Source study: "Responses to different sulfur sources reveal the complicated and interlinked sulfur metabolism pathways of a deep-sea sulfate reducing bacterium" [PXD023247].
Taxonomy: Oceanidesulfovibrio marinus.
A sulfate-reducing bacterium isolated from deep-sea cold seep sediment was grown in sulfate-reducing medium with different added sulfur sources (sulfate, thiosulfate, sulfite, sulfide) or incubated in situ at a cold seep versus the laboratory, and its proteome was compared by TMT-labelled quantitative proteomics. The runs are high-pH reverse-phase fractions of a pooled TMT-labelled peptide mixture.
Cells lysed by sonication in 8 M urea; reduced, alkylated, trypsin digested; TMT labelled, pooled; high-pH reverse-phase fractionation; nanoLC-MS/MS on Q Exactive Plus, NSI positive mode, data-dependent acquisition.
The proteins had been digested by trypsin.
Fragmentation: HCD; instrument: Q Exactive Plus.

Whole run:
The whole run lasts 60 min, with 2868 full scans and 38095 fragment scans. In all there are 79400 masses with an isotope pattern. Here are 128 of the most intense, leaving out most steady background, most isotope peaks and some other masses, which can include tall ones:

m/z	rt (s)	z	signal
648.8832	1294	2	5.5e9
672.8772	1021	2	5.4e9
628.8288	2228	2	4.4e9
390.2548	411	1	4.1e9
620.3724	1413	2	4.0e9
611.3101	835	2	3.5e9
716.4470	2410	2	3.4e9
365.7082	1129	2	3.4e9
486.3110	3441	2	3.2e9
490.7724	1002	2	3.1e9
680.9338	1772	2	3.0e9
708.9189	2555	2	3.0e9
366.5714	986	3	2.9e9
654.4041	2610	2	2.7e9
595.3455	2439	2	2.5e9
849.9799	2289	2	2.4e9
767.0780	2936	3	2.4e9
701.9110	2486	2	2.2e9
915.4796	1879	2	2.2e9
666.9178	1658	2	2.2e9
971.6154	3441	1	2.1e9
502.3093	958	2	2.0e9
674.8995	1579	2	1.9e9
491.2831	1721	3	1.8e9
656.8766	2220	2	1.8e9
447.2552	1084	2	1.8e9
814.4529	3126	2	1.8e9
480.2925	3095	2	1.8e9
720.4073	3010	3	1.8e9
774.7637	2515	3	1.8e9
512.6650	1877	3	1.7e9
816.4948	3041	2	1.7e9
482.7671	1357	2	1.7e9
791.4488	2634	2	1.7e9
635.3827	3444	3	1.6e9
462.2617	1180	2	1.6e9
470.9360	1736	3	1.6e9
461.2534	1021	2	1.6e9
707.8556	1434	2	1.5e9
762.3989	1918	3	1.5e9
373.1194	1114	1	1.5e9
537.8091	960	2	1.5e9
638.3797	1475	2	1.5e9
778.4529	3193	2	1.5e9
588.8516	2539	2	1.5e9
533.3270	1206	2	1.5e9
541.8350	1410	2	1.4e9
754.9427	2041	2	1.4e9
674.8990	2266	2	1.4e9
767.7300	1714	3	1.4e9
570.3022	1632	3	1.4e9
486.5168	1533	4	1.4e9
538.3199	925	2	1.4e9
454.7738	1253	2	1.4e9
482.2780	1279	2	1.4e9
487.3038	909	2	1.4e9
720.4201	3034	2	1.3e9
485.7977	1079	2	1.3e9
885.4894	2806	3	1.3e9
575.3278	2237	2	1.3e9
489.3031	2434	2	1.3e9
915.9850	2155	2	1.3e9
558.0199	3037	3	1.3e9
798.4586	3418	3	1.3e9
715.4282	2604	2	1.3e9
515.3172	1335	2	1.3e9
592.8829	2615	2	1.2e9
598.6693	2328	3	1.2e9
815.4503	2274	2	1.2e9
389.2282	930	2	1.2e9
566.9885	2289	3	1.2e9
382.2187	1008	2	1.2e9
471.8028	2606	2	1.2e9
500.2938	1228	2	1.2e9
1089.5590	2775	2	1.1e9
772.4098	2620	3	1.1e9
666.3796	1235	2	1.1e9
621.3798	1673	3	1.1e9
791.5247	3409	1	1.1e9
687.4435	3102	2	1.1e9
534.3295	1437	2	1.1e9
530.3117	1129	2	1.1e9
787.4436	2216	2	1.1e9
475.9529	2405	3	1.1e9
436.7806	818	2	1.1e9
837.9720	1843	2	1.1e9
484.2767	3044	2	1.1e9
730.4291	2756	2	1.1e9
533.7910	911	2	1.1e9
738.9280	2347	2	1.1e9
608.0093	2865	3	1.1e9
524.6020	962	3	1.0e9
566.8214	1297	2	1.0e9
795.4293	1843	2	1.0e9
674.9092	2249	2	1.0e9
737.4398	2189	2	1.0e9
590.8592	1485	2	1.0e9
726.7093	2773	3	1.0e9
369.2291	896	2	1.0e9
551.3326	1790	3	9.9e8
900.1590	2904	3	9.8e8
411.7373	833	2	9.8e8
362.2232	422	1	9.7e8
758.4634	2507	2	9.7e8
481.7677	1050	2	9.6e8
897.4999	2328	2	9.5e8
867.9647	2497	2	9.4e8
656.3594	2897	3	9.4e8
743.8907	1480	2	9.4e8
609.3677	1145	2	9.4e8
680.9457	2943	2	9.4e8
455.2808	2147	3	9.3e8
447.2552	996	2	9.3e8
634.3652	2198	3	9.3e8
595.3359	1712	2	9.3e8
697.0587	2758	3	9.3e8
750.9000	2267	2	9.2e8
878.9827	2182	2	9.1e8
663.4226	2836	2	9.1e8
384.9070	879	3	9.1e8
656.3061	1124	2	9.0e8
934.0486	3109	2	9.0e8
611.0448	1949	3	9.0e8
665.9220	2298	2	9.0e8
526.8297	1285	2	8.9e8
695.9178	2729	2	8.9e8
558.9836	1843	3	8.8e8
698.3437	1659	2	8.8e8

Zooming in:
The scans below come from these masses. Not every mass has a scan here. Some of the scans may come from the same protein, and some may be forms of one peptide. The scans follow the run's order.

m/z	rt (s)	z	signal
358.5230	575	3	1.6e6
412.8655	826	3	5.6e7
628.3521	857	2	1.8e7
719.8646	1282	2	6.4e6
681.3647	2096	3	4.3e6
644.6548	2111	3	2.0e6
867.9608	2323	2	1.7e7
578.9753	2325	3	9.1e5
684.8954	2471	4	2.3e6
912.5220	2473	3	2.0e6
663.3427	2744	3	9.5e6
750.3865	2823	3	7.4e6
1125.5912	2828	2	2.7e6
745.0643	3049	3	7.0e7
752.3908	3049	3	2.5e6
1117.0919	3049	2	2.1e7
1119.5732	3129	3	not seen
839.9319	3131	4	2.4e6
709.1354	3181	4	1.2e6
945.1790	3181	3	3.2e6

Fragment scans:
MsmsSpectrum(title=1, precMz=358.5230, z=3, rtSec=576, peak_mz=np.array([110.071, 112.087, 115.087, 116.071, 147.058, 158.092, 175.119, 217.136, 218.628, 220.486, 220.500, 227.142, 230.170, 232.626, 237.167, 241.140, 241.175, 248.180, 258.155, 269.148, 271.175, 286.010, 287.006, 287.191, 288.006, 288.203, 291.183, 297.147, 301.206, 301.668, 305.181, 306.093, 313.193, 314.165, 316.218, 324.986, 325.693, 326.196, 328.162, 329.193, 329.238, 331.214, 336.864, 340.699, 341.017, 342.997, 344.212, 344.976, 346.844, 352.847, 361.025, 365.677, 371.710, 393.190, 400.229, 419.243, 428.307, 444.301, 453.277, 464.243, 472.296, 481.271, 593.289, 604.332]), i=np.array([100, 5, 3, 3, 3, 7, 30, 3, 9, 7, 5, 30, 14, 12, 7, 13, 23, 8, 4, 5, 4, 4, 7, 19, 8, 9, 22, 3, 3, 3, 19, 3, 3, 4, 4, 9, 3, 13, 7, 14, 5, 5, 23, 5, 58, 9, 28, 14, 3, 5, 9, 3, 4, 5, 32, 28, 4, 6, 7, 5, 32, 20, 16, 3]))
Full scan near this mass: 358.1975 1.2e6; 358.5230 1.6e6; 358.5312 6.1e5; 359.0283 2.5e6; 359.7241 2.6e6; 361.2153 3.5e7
Call: (+229.16)-SYGSFQR (confidence 0.70); anything else (confidence 0.30)
Protein: Hsp20/alpha crystallin family protein (DQK91_00595, A0A6P1ZPM8), if the peptide is right
Annotated peaks: 112.09: imm R-NH3; 158.09: y1-NH3; 175.12: y1; 230.17: tag ion; 269.15: y4 2+; 352.85: precursor-NH3 3+

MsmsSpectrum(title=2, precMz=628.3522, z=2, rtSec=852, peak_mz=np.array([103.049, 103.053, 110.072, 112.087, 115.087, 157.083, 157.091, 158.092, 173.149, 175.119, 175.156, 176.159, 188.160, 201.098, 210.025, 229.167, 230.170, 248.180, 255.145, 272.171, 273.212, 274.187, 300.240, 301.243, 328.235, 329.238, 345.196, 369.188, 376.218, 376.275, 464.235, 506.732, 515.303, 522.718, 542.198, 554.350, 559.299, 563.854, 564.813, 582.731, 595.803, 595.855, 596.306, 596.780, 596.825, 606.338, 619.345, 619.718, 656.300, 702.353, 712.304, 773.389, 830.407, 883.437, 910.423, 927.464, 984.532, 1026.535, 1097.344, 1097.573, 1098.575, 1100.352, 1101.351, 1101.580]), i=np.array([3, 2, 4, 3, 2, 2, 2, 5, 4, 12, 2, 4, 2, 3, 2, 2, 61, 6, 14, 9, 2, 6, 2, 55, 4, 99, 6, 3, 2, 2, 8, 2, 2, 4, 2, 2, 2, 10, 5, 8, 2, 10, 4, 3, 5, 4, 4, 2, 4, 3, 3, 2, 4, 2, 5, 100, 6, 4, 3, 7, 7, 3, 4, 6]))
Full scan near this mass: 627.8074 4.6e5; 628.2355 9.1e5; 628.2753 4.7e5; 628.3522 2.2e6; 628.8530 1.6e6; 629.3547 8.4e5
Call: (+229.16)-VPGAGTGTNPR (confidence 0.99)
Protein: tRNA pseudouridine synthase A (truA, A0A6P1ZJW7)
Annotated peaks: 112.09: imm R-NH3; 158.09: y1-NH3; 175.12: y1; 230.17: tag ion; 255.15: y2-NH3; 272.17: y2; 301.24: a1; 329.24: b1; 369.19: y3-NH3; 464.24: y10 2+; 554.35: b4; 619.35: precursor-H2O 2+; 702.35: y7; 773.39: y8; 830.41: y9; 927.46: y10; 984.53: b9

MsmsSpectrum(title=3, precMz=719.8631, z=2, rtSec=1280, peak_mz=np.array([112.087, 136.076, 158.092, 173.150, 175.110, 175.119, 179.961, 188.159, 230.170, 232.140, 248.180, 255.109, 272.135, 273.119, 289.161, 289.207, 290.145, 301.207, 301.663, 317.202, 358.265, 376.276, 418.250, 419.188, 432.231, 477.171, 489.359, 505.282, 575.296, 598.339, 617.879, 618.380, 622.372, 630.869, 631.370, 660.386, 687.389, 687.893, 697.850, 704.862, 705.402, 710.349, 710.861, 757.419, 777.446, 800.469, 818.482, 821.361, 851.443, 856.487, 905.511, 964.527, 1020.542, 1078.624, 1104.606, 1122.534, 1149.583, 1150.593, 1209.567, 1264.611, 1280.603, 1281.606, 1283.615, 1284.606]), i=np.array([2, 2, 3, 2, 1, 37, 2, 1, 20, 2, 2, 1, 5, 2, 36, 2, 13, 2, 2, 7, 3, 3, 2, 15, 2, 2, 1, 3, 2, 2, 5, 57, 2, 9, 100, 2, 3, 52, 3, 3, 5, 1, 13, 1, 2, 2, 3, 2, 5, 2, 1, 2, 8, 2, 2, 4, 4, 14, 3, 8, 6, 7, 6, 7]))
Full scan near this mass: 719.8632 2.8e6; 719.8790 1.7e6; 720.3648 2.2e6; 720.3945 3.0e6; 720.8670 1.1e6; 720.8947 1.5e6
Call: (+229.16)-STSLSLSDEDR (confidence 0.99)
Protein: Uncharacterized protein (E8L03_10540, A0ABX6NI20)
Annotated peaks: 112.09: imm R-NH3; 158.09: y1-NH3; 175.12: y1; 230.17: tag ion; 272.14: y2-H2O; 273.12: y2-NH3; 289.21: a1; 290.15: y2; 317.20: b1; 418.25: b2; 419.19: y3; 505.28: b3; 687.39: b5-H2O; 705.40: b5; 710.86: precursor-H2O 2+; 800.47: b6-H2O; 818.48: b6; 821.36: y7; 905.51: b7; 1020.54: b8; 1122.53: y10; 1149.58: b9; 1264.61: b10

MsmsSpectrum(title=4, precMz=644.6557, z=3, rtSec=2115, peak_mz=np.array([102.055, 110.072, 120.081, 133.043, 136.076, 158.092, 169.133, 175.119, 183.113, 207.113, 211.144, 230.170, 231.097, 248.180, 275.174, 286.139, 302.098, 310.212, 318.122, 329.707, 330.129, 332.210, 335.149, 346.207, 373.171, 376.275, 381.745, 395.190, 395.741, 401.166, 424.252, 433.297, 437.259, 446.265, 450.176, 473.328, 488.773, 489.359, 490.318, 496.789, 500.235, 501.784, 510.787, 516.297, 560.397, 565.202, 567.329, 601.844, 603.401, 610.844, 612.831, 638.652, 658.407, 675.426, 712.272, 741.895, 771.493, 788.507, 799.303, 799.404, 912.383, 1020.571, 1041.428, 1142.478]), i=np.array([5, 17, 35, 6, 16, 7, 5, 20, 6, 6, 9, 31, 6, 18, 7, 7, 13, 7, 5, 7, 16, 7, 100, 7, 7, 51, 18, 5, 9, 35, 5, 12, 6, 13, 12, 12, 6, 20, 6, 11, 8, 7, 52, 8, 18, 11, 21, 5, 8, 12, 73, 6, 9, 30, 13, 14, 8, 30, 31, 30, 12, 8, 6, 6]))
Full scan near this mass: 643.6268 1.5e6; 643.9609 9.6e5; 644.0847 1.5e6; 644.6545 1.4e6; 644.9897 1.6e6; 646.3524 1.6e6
Call: (+229.16)-RGTFVTELSFDDC(+57.02)R (confidence 0.99)
Protein: HTH gntR-type domain-containing protein (DQK91_07995, A0A6P1ZIK3)
Annotated peaks: 102.06: imm E; 120.08: imm F; 133.04: imm C(cam); 158.09: y1-NH3; 175.12: y1; 230.17: tag ion; 231.10: internal-TE; 318.12: y2-NH3; 335.15: y2; 346.21: b4 2+; 395.74: b5 2+; 437.26: b6-H2O 2+; 446.27: b6 2+; 450.18: y3; 501.78: b7-H2O 2+; 510.79: b7 2+; 565.20: y4; 567.33: b8 2+; 601.84: b9-H2O 2+; 610.84: b9 2+; 638.65: precursor-H2O 3+; 712.27: y5; 741.90: b11 2+; 799.30: y6; 799.40: b12 2+; 912.38: y7; 1020.57: b7; 1041.43: y8; 1142.48: y9

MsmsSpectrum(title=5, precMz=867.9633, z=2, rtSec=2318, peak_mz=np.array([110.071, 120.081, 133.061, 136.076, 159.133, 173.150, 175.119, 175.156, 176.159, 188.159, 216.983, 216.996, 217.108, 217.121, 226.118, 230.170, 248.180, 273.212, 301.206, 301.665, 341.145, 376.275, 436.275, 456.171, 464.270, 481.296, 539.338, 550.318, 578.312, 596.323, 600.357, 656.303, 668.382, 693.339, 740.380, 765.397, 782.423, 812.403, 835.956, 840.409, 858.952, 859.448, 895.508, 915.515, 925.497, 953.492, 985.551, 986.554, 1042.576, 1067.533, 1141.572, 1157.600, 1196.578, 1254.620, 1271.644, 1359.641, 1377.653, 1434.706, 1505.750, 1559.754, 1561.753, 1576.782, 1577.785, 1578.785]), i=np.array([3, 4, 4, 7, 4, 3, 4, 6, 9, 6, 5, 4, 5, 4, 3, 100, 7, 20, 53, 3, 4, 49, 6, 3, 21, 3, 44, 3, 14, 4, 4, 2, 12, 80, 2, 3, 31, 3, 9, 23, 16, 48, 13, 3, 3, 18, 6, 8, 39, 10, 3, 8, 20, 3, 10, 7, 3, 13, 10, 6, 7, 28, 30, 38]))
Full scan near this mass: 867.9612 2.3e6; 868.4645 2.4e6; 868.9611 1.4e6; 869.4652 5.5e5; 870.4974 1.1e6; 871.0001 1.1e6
Call: (+229.16)-AYNDFINEYK(+229.16) (confidence 0.99)
Protein: D-galactarate dehydratase (E8L03_07380, A0ABX6NG70)
Annotated peaks: 120.08: imm F; 136.08: imm Y; 230.17: tag ion; 273.21: a1; 301.21: b1; 376.28: y1; 436.28: a2; 464.27: b2; 539.34: y2; 550.32: a3; 578.31: b3; 668.38: y3; 693.34: b4; 765.40: y4-NH3; 782.42: y4; 840.41: b5; 858.95: precursor-H2O 2+; 859.45: precursor-NH3 2+; 895.51: y5; 925.50: a6; 953.49: b6; 1042.58: y6; 1067.53: b7; 1157.60: y7; 1196.58: b8; 1254.62: y8-NH3; 1271.64: y8; 1359.64: b9; 1434.71: y9

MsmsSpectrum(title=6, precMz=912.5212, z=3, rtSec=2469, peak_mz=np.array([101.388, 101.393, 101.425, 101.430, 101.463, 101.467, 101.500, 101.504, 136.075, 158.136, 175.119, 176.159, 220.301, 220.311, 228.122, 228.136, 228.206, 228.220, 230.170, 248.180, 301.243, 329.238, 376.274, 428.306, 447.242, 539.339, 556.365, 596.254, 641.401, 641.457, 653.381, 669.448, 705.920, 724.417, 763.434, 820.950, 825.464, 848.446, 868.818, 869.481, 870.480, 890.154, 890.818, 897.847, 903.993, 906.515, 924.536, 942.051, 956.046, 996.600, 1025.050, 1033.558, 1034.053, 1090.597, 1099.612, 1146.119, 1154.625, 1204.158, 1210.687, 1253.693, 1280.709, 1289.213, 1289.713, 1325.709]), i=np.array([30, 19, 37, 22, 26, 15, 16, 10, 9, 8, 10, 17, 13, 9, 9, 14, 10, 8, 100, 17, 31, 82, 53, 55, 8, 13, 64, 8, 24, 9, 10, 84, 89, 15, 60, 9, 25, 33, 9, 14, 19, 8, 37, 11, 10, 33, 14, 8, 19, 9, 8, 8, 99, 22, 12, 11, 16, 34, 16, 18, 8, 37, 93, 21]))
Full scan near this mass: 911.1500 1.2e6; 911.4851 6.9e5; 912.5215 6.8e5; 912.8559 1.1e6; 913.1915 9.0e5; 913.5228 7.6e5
Call: (+229.16)-VVQLPTEVDDEK(+229.16)VTANYK(+229.16) (confidence 0.99)
Protein: Hsp20/alpha crystallin family protein (DQK91_00595, A0A6P1ZPM8)
Annotated peaks: 136.08: imm Y; 228.14: internal-VQ; 230.17: tag ion; 301.24: a1; 329.24: b1; 376.27: y1; 428.31: b2; 539.34: y2; 556.37: b3; 641.40: y7 2+; 641.46: a4; 653.38: y3; 669.45: b4; 705.92: y8 2+; 724.42: y4; 763.43: y9 2+; 820.95: y10 2+; 825.46: y5; 870.48: y11 2+; 906.52: b12 2+; 924.54: y6; 956.05: b13 2+; 996.60: b7; 1025.05: y14-H2O 2+; 1034.05: y14 2+; 1090.60: y15 2+; 1146.12: y16-NH3 2+; 1154.63: y16 2+; 1204.16: y17 2+; 1210.69: b9; 1325.71: b10

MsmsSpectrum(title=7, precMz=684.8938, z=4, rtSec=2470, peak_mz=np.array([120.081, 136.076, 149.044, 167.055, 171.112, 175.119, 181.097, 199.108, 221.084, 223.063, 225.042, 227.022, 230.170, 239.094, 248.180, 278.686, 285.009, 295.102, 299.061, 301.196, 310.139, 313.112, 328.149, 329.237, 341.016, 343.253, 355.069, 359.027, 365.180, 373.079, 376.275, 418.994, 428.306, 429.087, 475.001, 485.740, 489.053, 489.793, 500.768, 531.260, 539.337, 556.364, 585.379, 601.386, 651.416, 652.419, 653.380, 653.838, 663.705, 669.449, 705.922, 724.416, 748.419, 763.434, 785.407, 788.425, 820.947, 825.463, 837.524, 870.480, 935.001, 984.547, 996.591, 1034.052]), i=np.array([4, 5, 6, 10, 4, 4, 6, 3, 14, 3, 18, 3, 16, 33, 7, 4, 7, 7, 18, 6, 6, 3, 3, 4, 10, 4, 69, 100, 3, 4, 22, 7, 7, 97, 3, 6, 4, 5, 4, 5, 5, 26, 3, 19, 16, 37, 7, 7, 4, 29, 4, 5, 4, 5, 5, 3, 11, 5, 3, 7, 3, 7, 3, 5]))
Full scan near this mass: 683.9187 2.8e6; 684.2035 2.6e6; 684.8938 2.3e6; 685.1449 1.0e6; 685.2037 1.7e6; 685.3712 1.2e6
Call: (+229.16)-VVQLPTEVDDEK(+229.16)VTANYK(+229.16) isolated at M+1 (confidence 0.99)
Protein: Hsp20/alpha crystallin family protein (DQK91_00595, A0A6P1ZPM8)
Annotated peaks: 136.08: imm Y; 230.17: tag ion; 310.14: internal-PTE-H2O; 328.15: internal-PTE; 329.24: b1; 376.28: y1; 428.31: b2; 539.34: y2; 556.36: b3; 652.42: b4-NH3; 653.38: y3; 669.45: b4; 705.92: y8 2+; 724.42: y4; 763.43: y9 2+; 820.95: y10 2+; 825.46: y5; 870.48: y11 2+; 935.00: y12 2+; 996.59: b7; 1034.05: y14 2+

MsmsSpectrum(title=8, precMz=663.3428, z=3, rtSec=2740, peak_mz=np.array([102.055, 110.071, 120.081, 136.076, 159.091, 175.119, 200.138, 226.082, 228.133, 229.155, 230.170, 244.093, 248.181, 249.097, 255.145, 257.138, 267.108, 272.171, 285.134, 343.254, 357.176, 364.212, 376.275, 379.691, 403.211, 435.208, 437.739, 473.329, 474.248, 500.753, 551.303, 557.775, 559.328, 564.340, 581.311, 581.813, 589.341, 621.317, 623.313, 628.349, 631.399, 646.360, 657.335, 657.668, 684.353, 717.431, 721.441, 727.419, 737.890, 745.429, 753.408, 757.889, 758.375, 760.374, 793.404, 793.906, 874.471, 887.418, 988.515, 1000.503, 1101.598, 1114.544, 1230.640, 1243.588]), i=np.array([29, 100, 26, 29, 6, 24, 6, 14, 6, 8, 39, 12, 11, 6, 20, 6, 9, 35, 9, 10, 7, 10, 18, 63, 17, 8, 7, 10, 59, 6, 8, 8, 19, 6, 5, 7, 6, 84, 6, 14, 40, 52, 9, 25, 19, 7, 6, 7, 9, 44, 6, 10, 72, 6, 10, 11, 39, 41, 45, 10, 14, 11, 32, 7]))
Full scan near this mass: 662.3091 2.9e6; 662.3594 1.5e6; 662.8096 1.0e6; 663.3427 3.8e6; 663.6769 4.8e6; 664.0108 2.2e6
Call: (+229.16)-LSESVENLEHFAMPR (confidence 0.99)
Protein: HTH gntR-type domain-containing protein (DQK91_07995, A0A6P1ZIK3)
Annotated peaks: 102.06: imm E; 110.07: imm H; 120.08: imm F; 175.12: y1; 200.14: internal-NL-CO; 226.08: internal-EN-H2O; 228.13: internal-NL; 230.17: tag ion; 244.09: internal-EN; 249.10: internal-EH-H2O; 255.15: y2-NH3; 257.14: internal-HF-CO; 267.11: internal-EH; 272.17: y2; 285.13: internal-HF; 343.25: b1; 357.18: internal-ENL; 379.69: y6 2+; 403.21: y3; 435.21: y7-H2O 2+; 474.25: y4; 500.75: y8 2+; 557.78: y9 2+; 559.33: b3; 621.32: y5; 628.35: b4-H2O; 646.36: b4; 657.34: precursor-H2O 3+; 657.67: precursor-NH3 3+; 684.35: b10 2+; 717.43: a5; 727.42: b5-H2O; 745.43: b5; 757.89: b11 2+; 758.38: y6; 793.40: b12 2+; 793.91: b12 2+ 13C; 874.47: b6; 887.42: y7; 988.52: b7; 1000.50: y8; 1101.60: b8; 1114.54: y9; 1230.64: b9; 1243.59: y10

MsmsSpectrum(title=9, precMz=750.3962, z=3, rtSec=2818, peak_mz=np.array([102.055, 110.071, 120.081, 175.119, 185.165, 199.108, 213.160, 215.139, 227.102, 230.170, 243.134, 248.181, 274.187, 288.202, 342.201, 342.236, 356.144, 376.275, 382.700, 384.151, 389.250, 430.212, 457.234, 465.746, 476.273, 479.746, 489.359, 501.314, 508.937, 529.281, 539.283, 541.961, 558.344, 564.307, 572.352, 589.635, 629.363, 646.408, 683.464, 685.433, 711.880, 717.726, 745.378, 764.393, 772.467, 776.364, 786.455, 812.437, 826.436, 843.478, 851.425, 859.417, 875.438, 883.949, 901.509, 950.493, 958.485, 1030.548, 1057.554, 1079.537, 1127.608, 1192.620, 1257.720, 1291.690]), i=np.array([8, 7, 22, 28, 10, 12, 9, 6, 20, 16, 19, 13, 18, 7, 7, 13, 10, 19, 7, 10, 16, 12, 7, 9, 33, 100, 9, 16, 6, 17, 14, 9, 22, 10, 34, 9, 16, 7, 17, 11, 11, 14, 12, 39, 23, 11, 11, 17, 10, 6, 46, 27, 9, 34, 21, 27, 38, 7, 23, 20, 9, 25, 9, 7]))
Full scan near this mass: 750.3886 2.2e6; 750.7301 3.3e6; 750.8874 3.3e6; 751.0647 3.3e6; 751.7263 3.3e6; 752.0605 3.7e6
Call: (+229.16)-VM(+15.99)PGDNVVIEVSPYDLTR (confidence 0.99)
Protein: Translation initiation factor IF-1 (infA, A0A6P1ZG19)
Annotated peaks: 102.06: imm E; 175.12: y1; 230.17: tag ion; 342.20: internal-VIE; 382.70: y6 2+; 384.15: internal-PGDN; 389.25: y3; 476.27: b2; 745.38: b5; 764.39: y6; 851.43: y7; 859.42: b6; 950.49: y8; 958.49: b7; 1057.55: b8; 1079.54: y9; 1192.62: y10; 1291.69: y11

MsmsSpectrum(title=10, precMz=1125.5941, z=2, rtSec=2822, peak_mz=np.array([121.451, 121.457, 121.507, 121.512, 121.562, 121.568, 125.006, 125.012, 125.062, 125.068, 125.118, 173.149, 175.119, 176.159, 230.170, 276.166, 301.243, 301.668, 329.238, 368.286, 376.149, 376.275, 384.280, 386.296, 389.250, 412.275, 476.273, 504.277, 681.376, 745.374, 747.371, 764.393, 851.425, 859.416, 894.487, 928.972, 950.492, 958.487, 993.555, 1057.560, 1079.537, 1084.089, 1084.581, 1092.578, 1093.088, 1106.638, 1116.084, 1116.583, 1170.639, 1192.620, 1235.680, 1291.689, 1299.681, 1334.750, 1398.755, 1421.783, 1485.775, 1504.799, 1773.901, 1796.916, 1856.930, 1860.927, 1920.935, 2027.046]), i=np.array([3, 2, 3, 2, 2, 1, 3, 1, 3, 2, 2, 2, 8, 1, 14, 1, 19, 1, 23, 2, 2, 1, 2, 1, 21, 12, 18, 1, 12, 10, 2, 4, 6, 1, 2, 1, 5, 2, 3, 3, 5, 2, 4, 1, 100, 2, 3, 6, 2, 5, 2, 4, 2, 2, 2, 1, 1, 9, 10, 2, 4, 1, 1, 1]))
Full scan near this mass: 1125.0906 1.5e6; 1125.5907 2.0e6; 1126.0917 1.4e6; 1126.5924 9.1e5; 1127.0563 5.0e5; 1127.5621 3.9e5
Call: (+229.16)-VM(+15.99)PGDNVVIEVSPYDLTR isolated at M+1 (confidence 0.99)
Protein: Translation initiation factor IF-1 (infA, A0A6P1ZG19)
Annotated peaks: 175.12: y1; 230.17: tag ion; 276.17: y2; 301.24: a1; 329.24: b1; 376.15: internal-PYD; 389.25: y3; 412.28: b2-CH4SO; 476.27: b2; 504.28: y4; 681.38: b5-CH4SO; 745.37: b5; 747.37: y6-NH3; 764.39: y6; 851.43: y7; 859.42: b6; 894.49: b7-CH4SO; 950.49: y8; 958.49: b7; 993.56: b8-CH4SO; 1057.56: b8; 1079.54: y9; 1093.09: precursor-CH4SO 2+; 1106.64: b9-CH4SO; 1116.08: precursor-H2O 2+; 1116.58: precursor-NH3 2+; 1170.64: b9; 1192.62: y10; 1235.68: b10-CH4SO; 1291.69: y11; 1299.68: b10; 1334.75: b11-CH4SO; 1398.76: b11; 1421.78: b12-CH4SO; 1485.78: b12; 1504.80: y13; 1773.90: y16; 1796.92: b15-CH4SO; 1856.93: y17-CH4SO; 1860.93: b15; 1920.94: y17

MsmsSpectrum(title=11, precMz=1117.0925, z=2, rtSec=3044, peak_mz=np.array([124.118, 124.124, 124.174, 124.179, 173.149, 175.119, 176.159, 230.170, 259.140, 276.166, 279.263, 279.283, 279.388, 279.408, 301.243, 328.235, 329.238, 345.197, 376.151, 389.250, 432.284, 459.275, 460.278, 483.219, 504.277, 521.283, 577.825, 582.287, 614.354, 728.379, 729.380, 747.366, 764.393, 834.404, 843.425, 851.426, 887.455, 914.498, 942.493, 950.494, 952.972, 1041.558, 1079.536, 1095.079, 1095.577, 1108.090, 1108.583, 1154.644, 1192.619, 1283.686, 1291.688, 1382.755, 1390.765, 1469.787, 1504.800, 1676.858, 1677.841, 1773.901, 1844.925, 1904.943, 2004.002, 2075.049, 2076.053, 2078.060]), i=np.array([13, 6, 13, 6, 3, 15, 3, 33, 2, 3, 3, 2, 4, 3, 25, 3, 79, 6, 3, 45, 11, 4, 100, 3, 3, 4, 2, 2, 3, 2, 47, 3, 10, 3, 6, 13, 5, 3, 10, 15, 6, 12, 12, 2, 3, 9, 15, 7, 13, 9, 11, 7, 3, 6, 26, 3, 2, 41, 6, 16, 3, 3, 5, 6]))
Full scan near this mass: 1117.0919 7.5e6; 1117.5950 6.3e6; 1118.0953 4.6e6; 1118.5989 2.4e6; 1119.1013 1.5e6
Compared with scan 9, this peptide measures about 16.00 Da lighter. The peaks in common include that scan's y1, y3, y6, y7, y8, y9, y10 and y11. Shifted by that mass: that scan's b2 to 460.28, b5 to 729.38, b6 to 843.43, b7 to 942.49, b8 to 1041.56.
Call: (+229.16)-VMPGDNVVIEVSPYDLTR (confidence 0.99)
Protein: Translation initiation factor IF-1 (infA, A0A6P1ZG19)
Annotated peaks: 175.12: y1; 230.17: tag ion; 259.14: y2-NH3; 276.17: y2; 301.24: a1; 329.24: b1; 376.15: internal-PYD; 389.25: y3; 432.28: a2; 460.28: b2; 483.22: internal-PGDNV; 504.28: y4; 582.29: internal-PGDNVV; 614.35: b4; 729.38: b5; 747.37: y6-NH3; 764.39: y6; 834.40: y7-NH3; 843.43: b6; 851.43: y7; 887.46: y16 2+; 914.50: a7; 942.49: b7; 950.49: y8; 952.97: y17 2+; 1041.56: b8; 1079.54: y9; 1108.09: precursor-H2O 2+; 1108.58: precursor-NH3 2+; 1154.64: b9; 1192.62: y10; 1283.69: b10; 1291.69: y11; 1382.76: b11; 1390.77: y12; 1469.79: b12; 1504.80: y13; 1676.86: y15; 1773.90: y16; 1844.93: b15; 1904.94: y17

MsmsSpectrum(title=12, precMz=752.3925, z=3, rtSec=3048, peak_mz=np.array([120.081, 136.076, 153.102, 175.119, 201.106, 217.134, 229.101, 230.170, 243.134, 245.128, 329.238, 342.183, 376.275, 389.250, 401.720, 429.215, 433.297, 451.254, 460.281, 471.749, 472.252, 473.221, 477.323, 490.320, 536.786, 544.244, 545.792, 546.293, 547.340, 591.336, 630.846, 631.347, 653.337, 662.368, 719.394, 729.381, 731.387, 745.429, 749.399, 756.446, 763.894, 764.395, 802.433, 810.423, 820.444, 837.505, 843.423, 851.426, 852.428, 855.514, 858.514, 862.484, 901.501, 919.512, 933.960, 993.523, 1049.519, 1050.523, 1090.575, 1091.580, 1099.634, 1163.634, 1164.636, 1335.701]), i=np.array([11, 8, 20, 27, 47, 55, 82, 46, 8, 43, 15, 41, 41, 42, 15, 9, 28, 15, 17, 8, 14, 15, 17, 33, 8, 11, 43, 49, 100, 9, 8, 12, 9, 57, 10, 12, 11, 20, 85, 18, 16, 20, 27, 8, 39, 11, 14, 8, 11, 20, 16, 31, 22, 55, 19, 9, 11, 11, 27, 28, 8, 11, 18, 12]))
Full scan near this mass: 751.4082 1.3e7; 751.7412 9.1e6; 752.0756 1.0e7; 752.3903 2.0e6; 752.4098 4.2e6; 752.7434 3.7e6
Call: (+229.16)-VMPGDNVVIEVSPYDLTR + a sodium ion in place of a proton (+21.982 Da) (site open) (confidence 0.40); anything else (confidence 0.60)
Protein: Translation initiation factor IF-1 (infA, A0A6P1ZG19), if the peptide is right
Annotated peaks: 136.08: imm Y; 175.12: y1; 230.17: tag ion; 329.24: b1; 389.25: y3; 460.28: b2; 729.38: b5; 763.89: y13 2+; 764.40: y6; 843.42: b6; 851.43: y7

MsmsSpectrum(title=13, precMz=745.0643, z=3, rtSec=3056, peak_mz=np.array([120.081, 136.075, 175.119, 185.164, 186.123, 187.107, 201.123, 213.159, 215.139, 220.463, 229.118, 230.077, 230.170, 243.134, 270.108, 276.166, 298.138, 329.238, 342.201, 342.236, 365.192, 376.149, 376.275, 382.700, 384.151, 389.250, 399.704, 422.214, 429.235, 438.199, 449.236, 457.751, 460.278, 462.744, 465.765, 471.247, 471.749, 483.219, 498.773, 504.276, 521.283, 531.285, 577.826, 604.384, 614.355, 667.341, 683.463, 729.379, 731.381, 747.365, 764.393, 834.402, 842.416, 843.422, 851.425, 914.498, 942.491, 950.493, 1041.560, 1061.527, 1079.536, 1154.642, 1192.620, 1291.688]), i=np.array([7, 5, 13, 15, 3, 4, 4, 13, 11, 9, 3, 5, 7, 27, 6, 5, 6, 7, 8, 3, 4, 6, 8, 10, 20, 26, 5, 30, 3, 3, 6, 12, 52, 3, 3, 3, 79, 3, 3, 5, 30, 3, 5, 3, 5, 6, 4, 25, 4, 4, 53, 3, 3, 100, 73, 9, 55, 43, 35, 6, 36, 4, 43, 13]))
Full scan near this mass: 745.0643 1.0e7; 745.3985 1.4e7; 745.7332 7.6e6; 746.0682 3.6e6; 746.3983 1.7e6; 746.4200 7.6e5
Same neutral mass as scan 11, in a different charge state and at about the same time. Recurring here: scan 11's y3, y4, y6, y7, y8, y9, y10 and y11.
Call: (+229.16)-VMPGDNVVIEVSPYDLTR (confidence 0.99)
Protein: Translation initiation factor IF-1 (infA, A0A6P1ZG19)
Annotated peaks: 136.08: imm Y; 175.12: y1; 185.16: internal-VI-CO; 186.12: y3-H2O 2+; 187.11: internal-VS; 201.12: internal-EV-CO; 213.16: internal-VI; 215.14: internal-LT; 229.12: internal-EV; 230.08: internal-DN; 230.17: tag ion; 243.13: internal-IE; 270.11: internal-PGD; 276.17: y2; 329.24: b1; 342.20: internal-VIE; 376.15: internal-PYD; 382.70: y6 2+; 384.15: internal-PGDN; 389.25: y3; 429.24: internal-IEVS; 460.28: b2; 483.22: internal-PGDNV; 504.28: y4; 614.36: b4; 667.34: y5; 729.38: b5; 747.37: y6-NH3; 764.39: y6; 834.40: y7-NH3; 843.42: b6; 851.43: y7; 914.50: a7; 942.49: b7; 950.49: y8; 1041.56: b8; 1061.53: y9-H2O; 1079.54: y9; 1154.64: b9; 1192.62: y10; 1291.69: y11

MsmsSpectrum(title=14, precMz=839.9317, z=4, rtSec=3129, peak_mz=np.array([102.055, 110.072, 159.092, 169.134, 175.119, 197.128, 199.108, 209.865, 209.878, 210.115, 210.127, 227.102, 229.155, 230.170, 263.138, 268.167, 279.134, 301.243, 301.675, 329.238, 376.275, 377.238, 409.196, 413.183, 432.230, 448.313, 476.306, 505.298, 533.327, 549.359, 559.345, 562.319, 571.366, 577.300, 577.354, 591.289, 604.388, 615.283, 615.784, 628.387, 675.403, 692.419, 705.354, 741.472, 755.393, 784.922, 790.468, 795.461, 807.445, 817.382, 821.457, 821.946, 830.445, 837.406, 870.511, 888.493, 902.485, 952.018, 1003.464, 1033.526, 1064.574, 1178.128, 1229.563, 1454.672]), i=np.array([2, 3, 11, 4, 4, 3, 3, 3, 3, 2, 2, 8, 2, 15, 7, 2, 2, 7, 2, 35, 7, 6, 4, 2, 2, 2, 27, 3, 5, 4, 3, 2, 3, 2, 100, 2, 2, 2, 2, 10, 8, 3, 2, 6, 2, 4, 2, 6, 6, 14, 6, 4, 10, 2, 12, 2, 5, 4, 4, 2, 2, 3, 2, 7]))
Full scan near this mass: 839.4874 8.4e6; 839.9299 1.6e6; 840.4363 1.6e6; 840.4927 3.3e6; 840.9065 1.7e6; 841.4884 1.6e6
Call: (+229.16)-EVLGIEPVAC(+57.02)IQAGHVPGAPEWPEETWR (confidence 0.90)
Protein: tRNA pseudouridine synthase A (truA, A0A6P1ZJW7)
Annotated peaks: 102.06: imm E; 110.07: imm H; 159.09: imm W; 175.12: y1; 230.17: tag ion; 268.17: internal-PVA; 409.20: y6 2+; 413.18: internal-PEW; 571.37: b3; 591.29: y4; 615.28: y9 2+; 615.78: y9 2+ 13C; 628.39: b4; 741.47: b5; 817.38: y6; 870.51: b6; 902.49: b15 2+; 952.02: b16 2+; 1003.46: y7; 1064.57: b19 2+; 1229.56: y9; 1454.67: y12

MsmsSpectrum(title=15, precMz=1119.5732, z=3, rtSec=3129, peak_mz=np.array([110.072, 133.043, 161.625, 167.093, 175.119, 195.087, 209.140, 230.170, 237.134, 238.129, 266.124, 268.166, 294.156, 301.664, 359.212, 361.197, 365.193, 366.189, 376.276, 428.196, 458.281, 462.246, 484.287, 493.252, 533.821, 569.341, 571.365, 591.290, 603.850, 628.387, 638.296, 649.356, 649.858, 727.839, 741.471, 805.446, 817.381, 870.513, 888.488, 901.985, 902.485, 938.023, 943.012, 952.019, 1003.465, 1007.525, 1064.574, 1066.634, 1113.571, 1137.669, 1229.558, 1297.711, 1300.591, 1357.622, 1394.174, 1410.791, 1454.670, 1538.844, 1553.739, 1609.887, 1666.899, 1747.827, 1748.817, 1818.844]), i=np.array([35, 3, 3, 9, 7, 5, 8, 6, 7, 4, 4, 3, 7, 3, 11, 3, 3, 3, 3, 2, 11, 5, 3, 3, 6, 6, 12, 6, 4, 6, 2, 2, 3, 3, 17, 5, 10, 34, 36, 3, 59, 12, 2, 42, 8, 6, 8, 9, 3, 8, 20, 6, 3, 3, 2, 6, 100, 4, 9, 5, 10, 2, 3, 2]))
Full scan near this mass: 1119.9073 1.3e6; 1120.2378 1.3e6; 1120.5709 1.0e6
Same neutral mass as scan 14, in a different charge state and at about the same time. The peaks in common include that scan's b16 2+, b19 2+, y1, y4, y6, y7, y9 and y12.
Call: (+229.16)-EVLGIEPVAC(+57.02)IQAGHVPGAPEWPEETWR (confidence 0.99)
Protein: tRNA pseudouridine synthase A (truA, A0A6P1ZJW7)
Annotated peaks: 110.07: imm H; 133.04: imm C(cam); 167.09: internal-GH-CO; 175.12: y1; 195.09: internal-GH; 209.14: internal-HV-CO; 230.17: tag ion; 237.13: internal-HV; 266.12: internal-AGH; 268.17: internal-PVA; 294.16: internal-GHV; 359.21: b1; 361.20: y2; 365.19: internal-AGHV; 428.20: internal-PVAC(+57.02); 458.28: b2; 462.25: y3; 571.37: b3; 591.29: y4; 628.39: b4; 638.30: internal-PGAPEW; 727.84: y12 2+; 741.47: b5; 817.38: y6; 870.51: b6; 902.49: b15 2+; 943.01: b16-H2O 2+; 952.02: b16 2+; 1003.47: y7; 1064.57: b19 2+; 1066.63: b8; 1113.57: precursor-H2O 3+; 1137.67: b9; 1229.56: y9; 1297.71: b10; 1300.59: y10; 1357.62: y11; 1410.79: b11; 1454.67: y12; 1538.84: b12; 1553.74: y13; 1609.89: b13; 1666.90: b14; 1747.83: y15; 1748.82: y15 13C; 1818.84: y16

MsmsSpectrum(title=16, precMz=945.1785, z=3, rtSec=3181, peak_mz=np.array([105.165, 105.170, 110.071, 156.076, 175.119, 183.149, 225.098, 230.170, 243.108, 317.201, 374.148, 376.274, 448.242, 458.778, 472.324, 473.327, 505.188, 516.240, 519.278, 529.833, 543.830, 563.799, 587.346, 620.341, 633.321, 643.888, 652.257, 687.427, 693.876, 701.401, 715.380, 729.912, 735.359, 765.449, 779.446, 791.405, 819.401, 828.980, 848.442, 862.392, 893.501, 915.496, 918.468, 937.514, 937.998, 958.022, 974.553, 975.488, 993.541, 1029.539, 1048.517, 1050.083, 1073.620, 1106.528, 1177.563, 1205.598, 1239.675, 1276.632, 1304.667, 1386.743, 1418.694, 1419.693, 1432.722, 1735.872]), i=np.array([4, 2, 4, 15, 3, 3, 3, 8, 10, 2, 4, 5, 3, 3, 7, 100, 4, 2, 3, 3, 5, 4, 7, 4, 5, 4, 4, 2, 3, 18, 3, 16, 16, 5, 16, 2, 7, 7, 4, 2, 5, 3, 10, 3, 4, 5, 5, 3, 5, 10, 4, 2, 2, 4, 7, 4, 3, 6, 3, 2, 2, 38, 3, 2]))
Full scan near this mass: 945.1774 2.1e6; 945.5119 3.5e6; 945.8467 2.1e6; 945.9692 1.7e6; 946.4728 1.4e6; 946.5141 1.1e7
Call: (+229.16)-AK(+229.16)EEGISLN(+0.98)GVVEEALPNAMFR (confidence 0.98)
Protein: Translation initiation factor IF-1 (infA, A0A6P1ZG19)
Annotated peaks: 175.12: y1; 230.17: tag ion; 458.78: b4 2+; 543.83: b6 2+; 587.35: b7 2+; 643.89: b8 2+; 701.40: b9 2+; 729.91: b10 2+; 735.36: y6; 779.45: b11 2+; 828.98: b12 2+; 848.44: y7; 893.50: b13 2+; 958.02: b14 2+; 993.54: b15 2+; 1048.52: y9; 1050.08: b16 2+; 1177.56: y10; 1276.63: y11; 1432.72: y13

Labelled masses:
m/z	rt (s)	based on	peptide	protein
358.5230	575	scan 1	(+229.16)-SYGSFQR (uncertain)	Hsp20/alpha crystallin family protein (A0A6P1ZPM8), if the peptide is right
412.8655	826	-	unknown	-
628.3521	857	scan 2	(+229.16)-VPGAGTGTNPR	truA
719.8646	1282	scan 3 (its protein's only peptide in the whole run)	(+229.16)-STSLSLSDEDR	Uncharacterized protein (A0ABX6NI20) (rests on one peptide)
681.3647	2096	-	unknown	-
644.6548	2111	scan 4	(+229.16)-RGTFVTELSFDDC(+57.02)R	HTH gntR-type domain-containing protein (A0A6P1ZIK3)
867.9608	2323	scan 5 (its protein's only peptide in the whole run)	(+229.16)-AYNDFINEYK(+229.16)	D-galactarate dehydratase (A0ABX6NG70) (rests on one peptide)
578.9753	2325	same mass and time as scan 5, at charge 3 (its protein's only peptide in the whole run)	(+229.16)-AYNDFINEYK(+229.16)	D-galactarate dehydratase (A0ABX6NG70) (rests on one peptide)
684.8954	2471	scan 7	(+229.16)-VVQLPTEVDDEK(+229.16)VTANYK(+229.16) isolated at M+1	Hsp20/alpha crystallin family protein (A0A6P1ZPM8)
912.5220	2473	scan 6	(+229.16)-VVQLPTEVDDEK(+229.16)VTANYK(+229.16)	Hsp20/alpha crystallin family protein (A0A6P1ZPM8)
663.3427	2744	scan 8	(+229.16)-LSESVENLEHFAMPR	HTH gntR-type domain-containing protein (A0A6P1ZIK3)
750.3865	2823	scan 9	(+229.16)-VM(+15.99)PGDNVVIEVSPYDLTR	infA
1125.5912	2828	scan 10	(+229.16)-VM(+15.99)PGDNVVIEVSPYDLTR isolated at M+1	infA
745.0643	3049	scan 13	(+229.16)-VMPGDNVVIEVSPYDLTR	infA
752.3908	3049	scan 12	(+229.16)-VMPGDNVVIEVSPYDLTR with a sodium ion in place of a proton (+21.982 Da) (unlocalised) (only a guess)	infA, if the peptide is right
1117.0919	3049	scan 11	(+229.16)-VMPGDNVVIEVSPYDLTR	infA
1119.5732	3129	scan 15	(+229.16)-EVLGIEPVAC(+57.02)IQAGHVPGAPEWPEETWR	truA
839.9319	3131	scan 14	(+229.16)-EVLGIEPVAC(+57.02)IQAGHVPGAPEWPEETWR	truA
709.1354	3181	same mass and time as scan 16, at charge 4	(+229.16)-AK(+229.16)EEGISLN(+0.98)GVVEEALPNAMFR	infA
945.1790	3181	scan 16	(+229.16)-AK(+229.16)EEGISLN(+0.98)GVVEEALPNAMFR	infA

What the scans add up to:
- Scans 2, 14 and 15: 2 peptides of tRNA pseudouridine synthase A (truA, A0A6P1ZJW7). These scans cover residues 24-34 and 181-208 of its 270 residues.
- Scans 4 and 8: 2 peptides of HTH gntR-type domain-containing protein (DQK91_07995, A0A6P1ZIK3). These scans cover residues 68-81 and 109-123 of its 217 residues.
- Scans 9, 10, 11, 13 and 16: 2 peptides of Translation initiation factor IF-1 (infA, A0A6P1ZG19). These scans cover residues 2-23 and 47-64 of its 72 residues. Scan 12 may belong here too.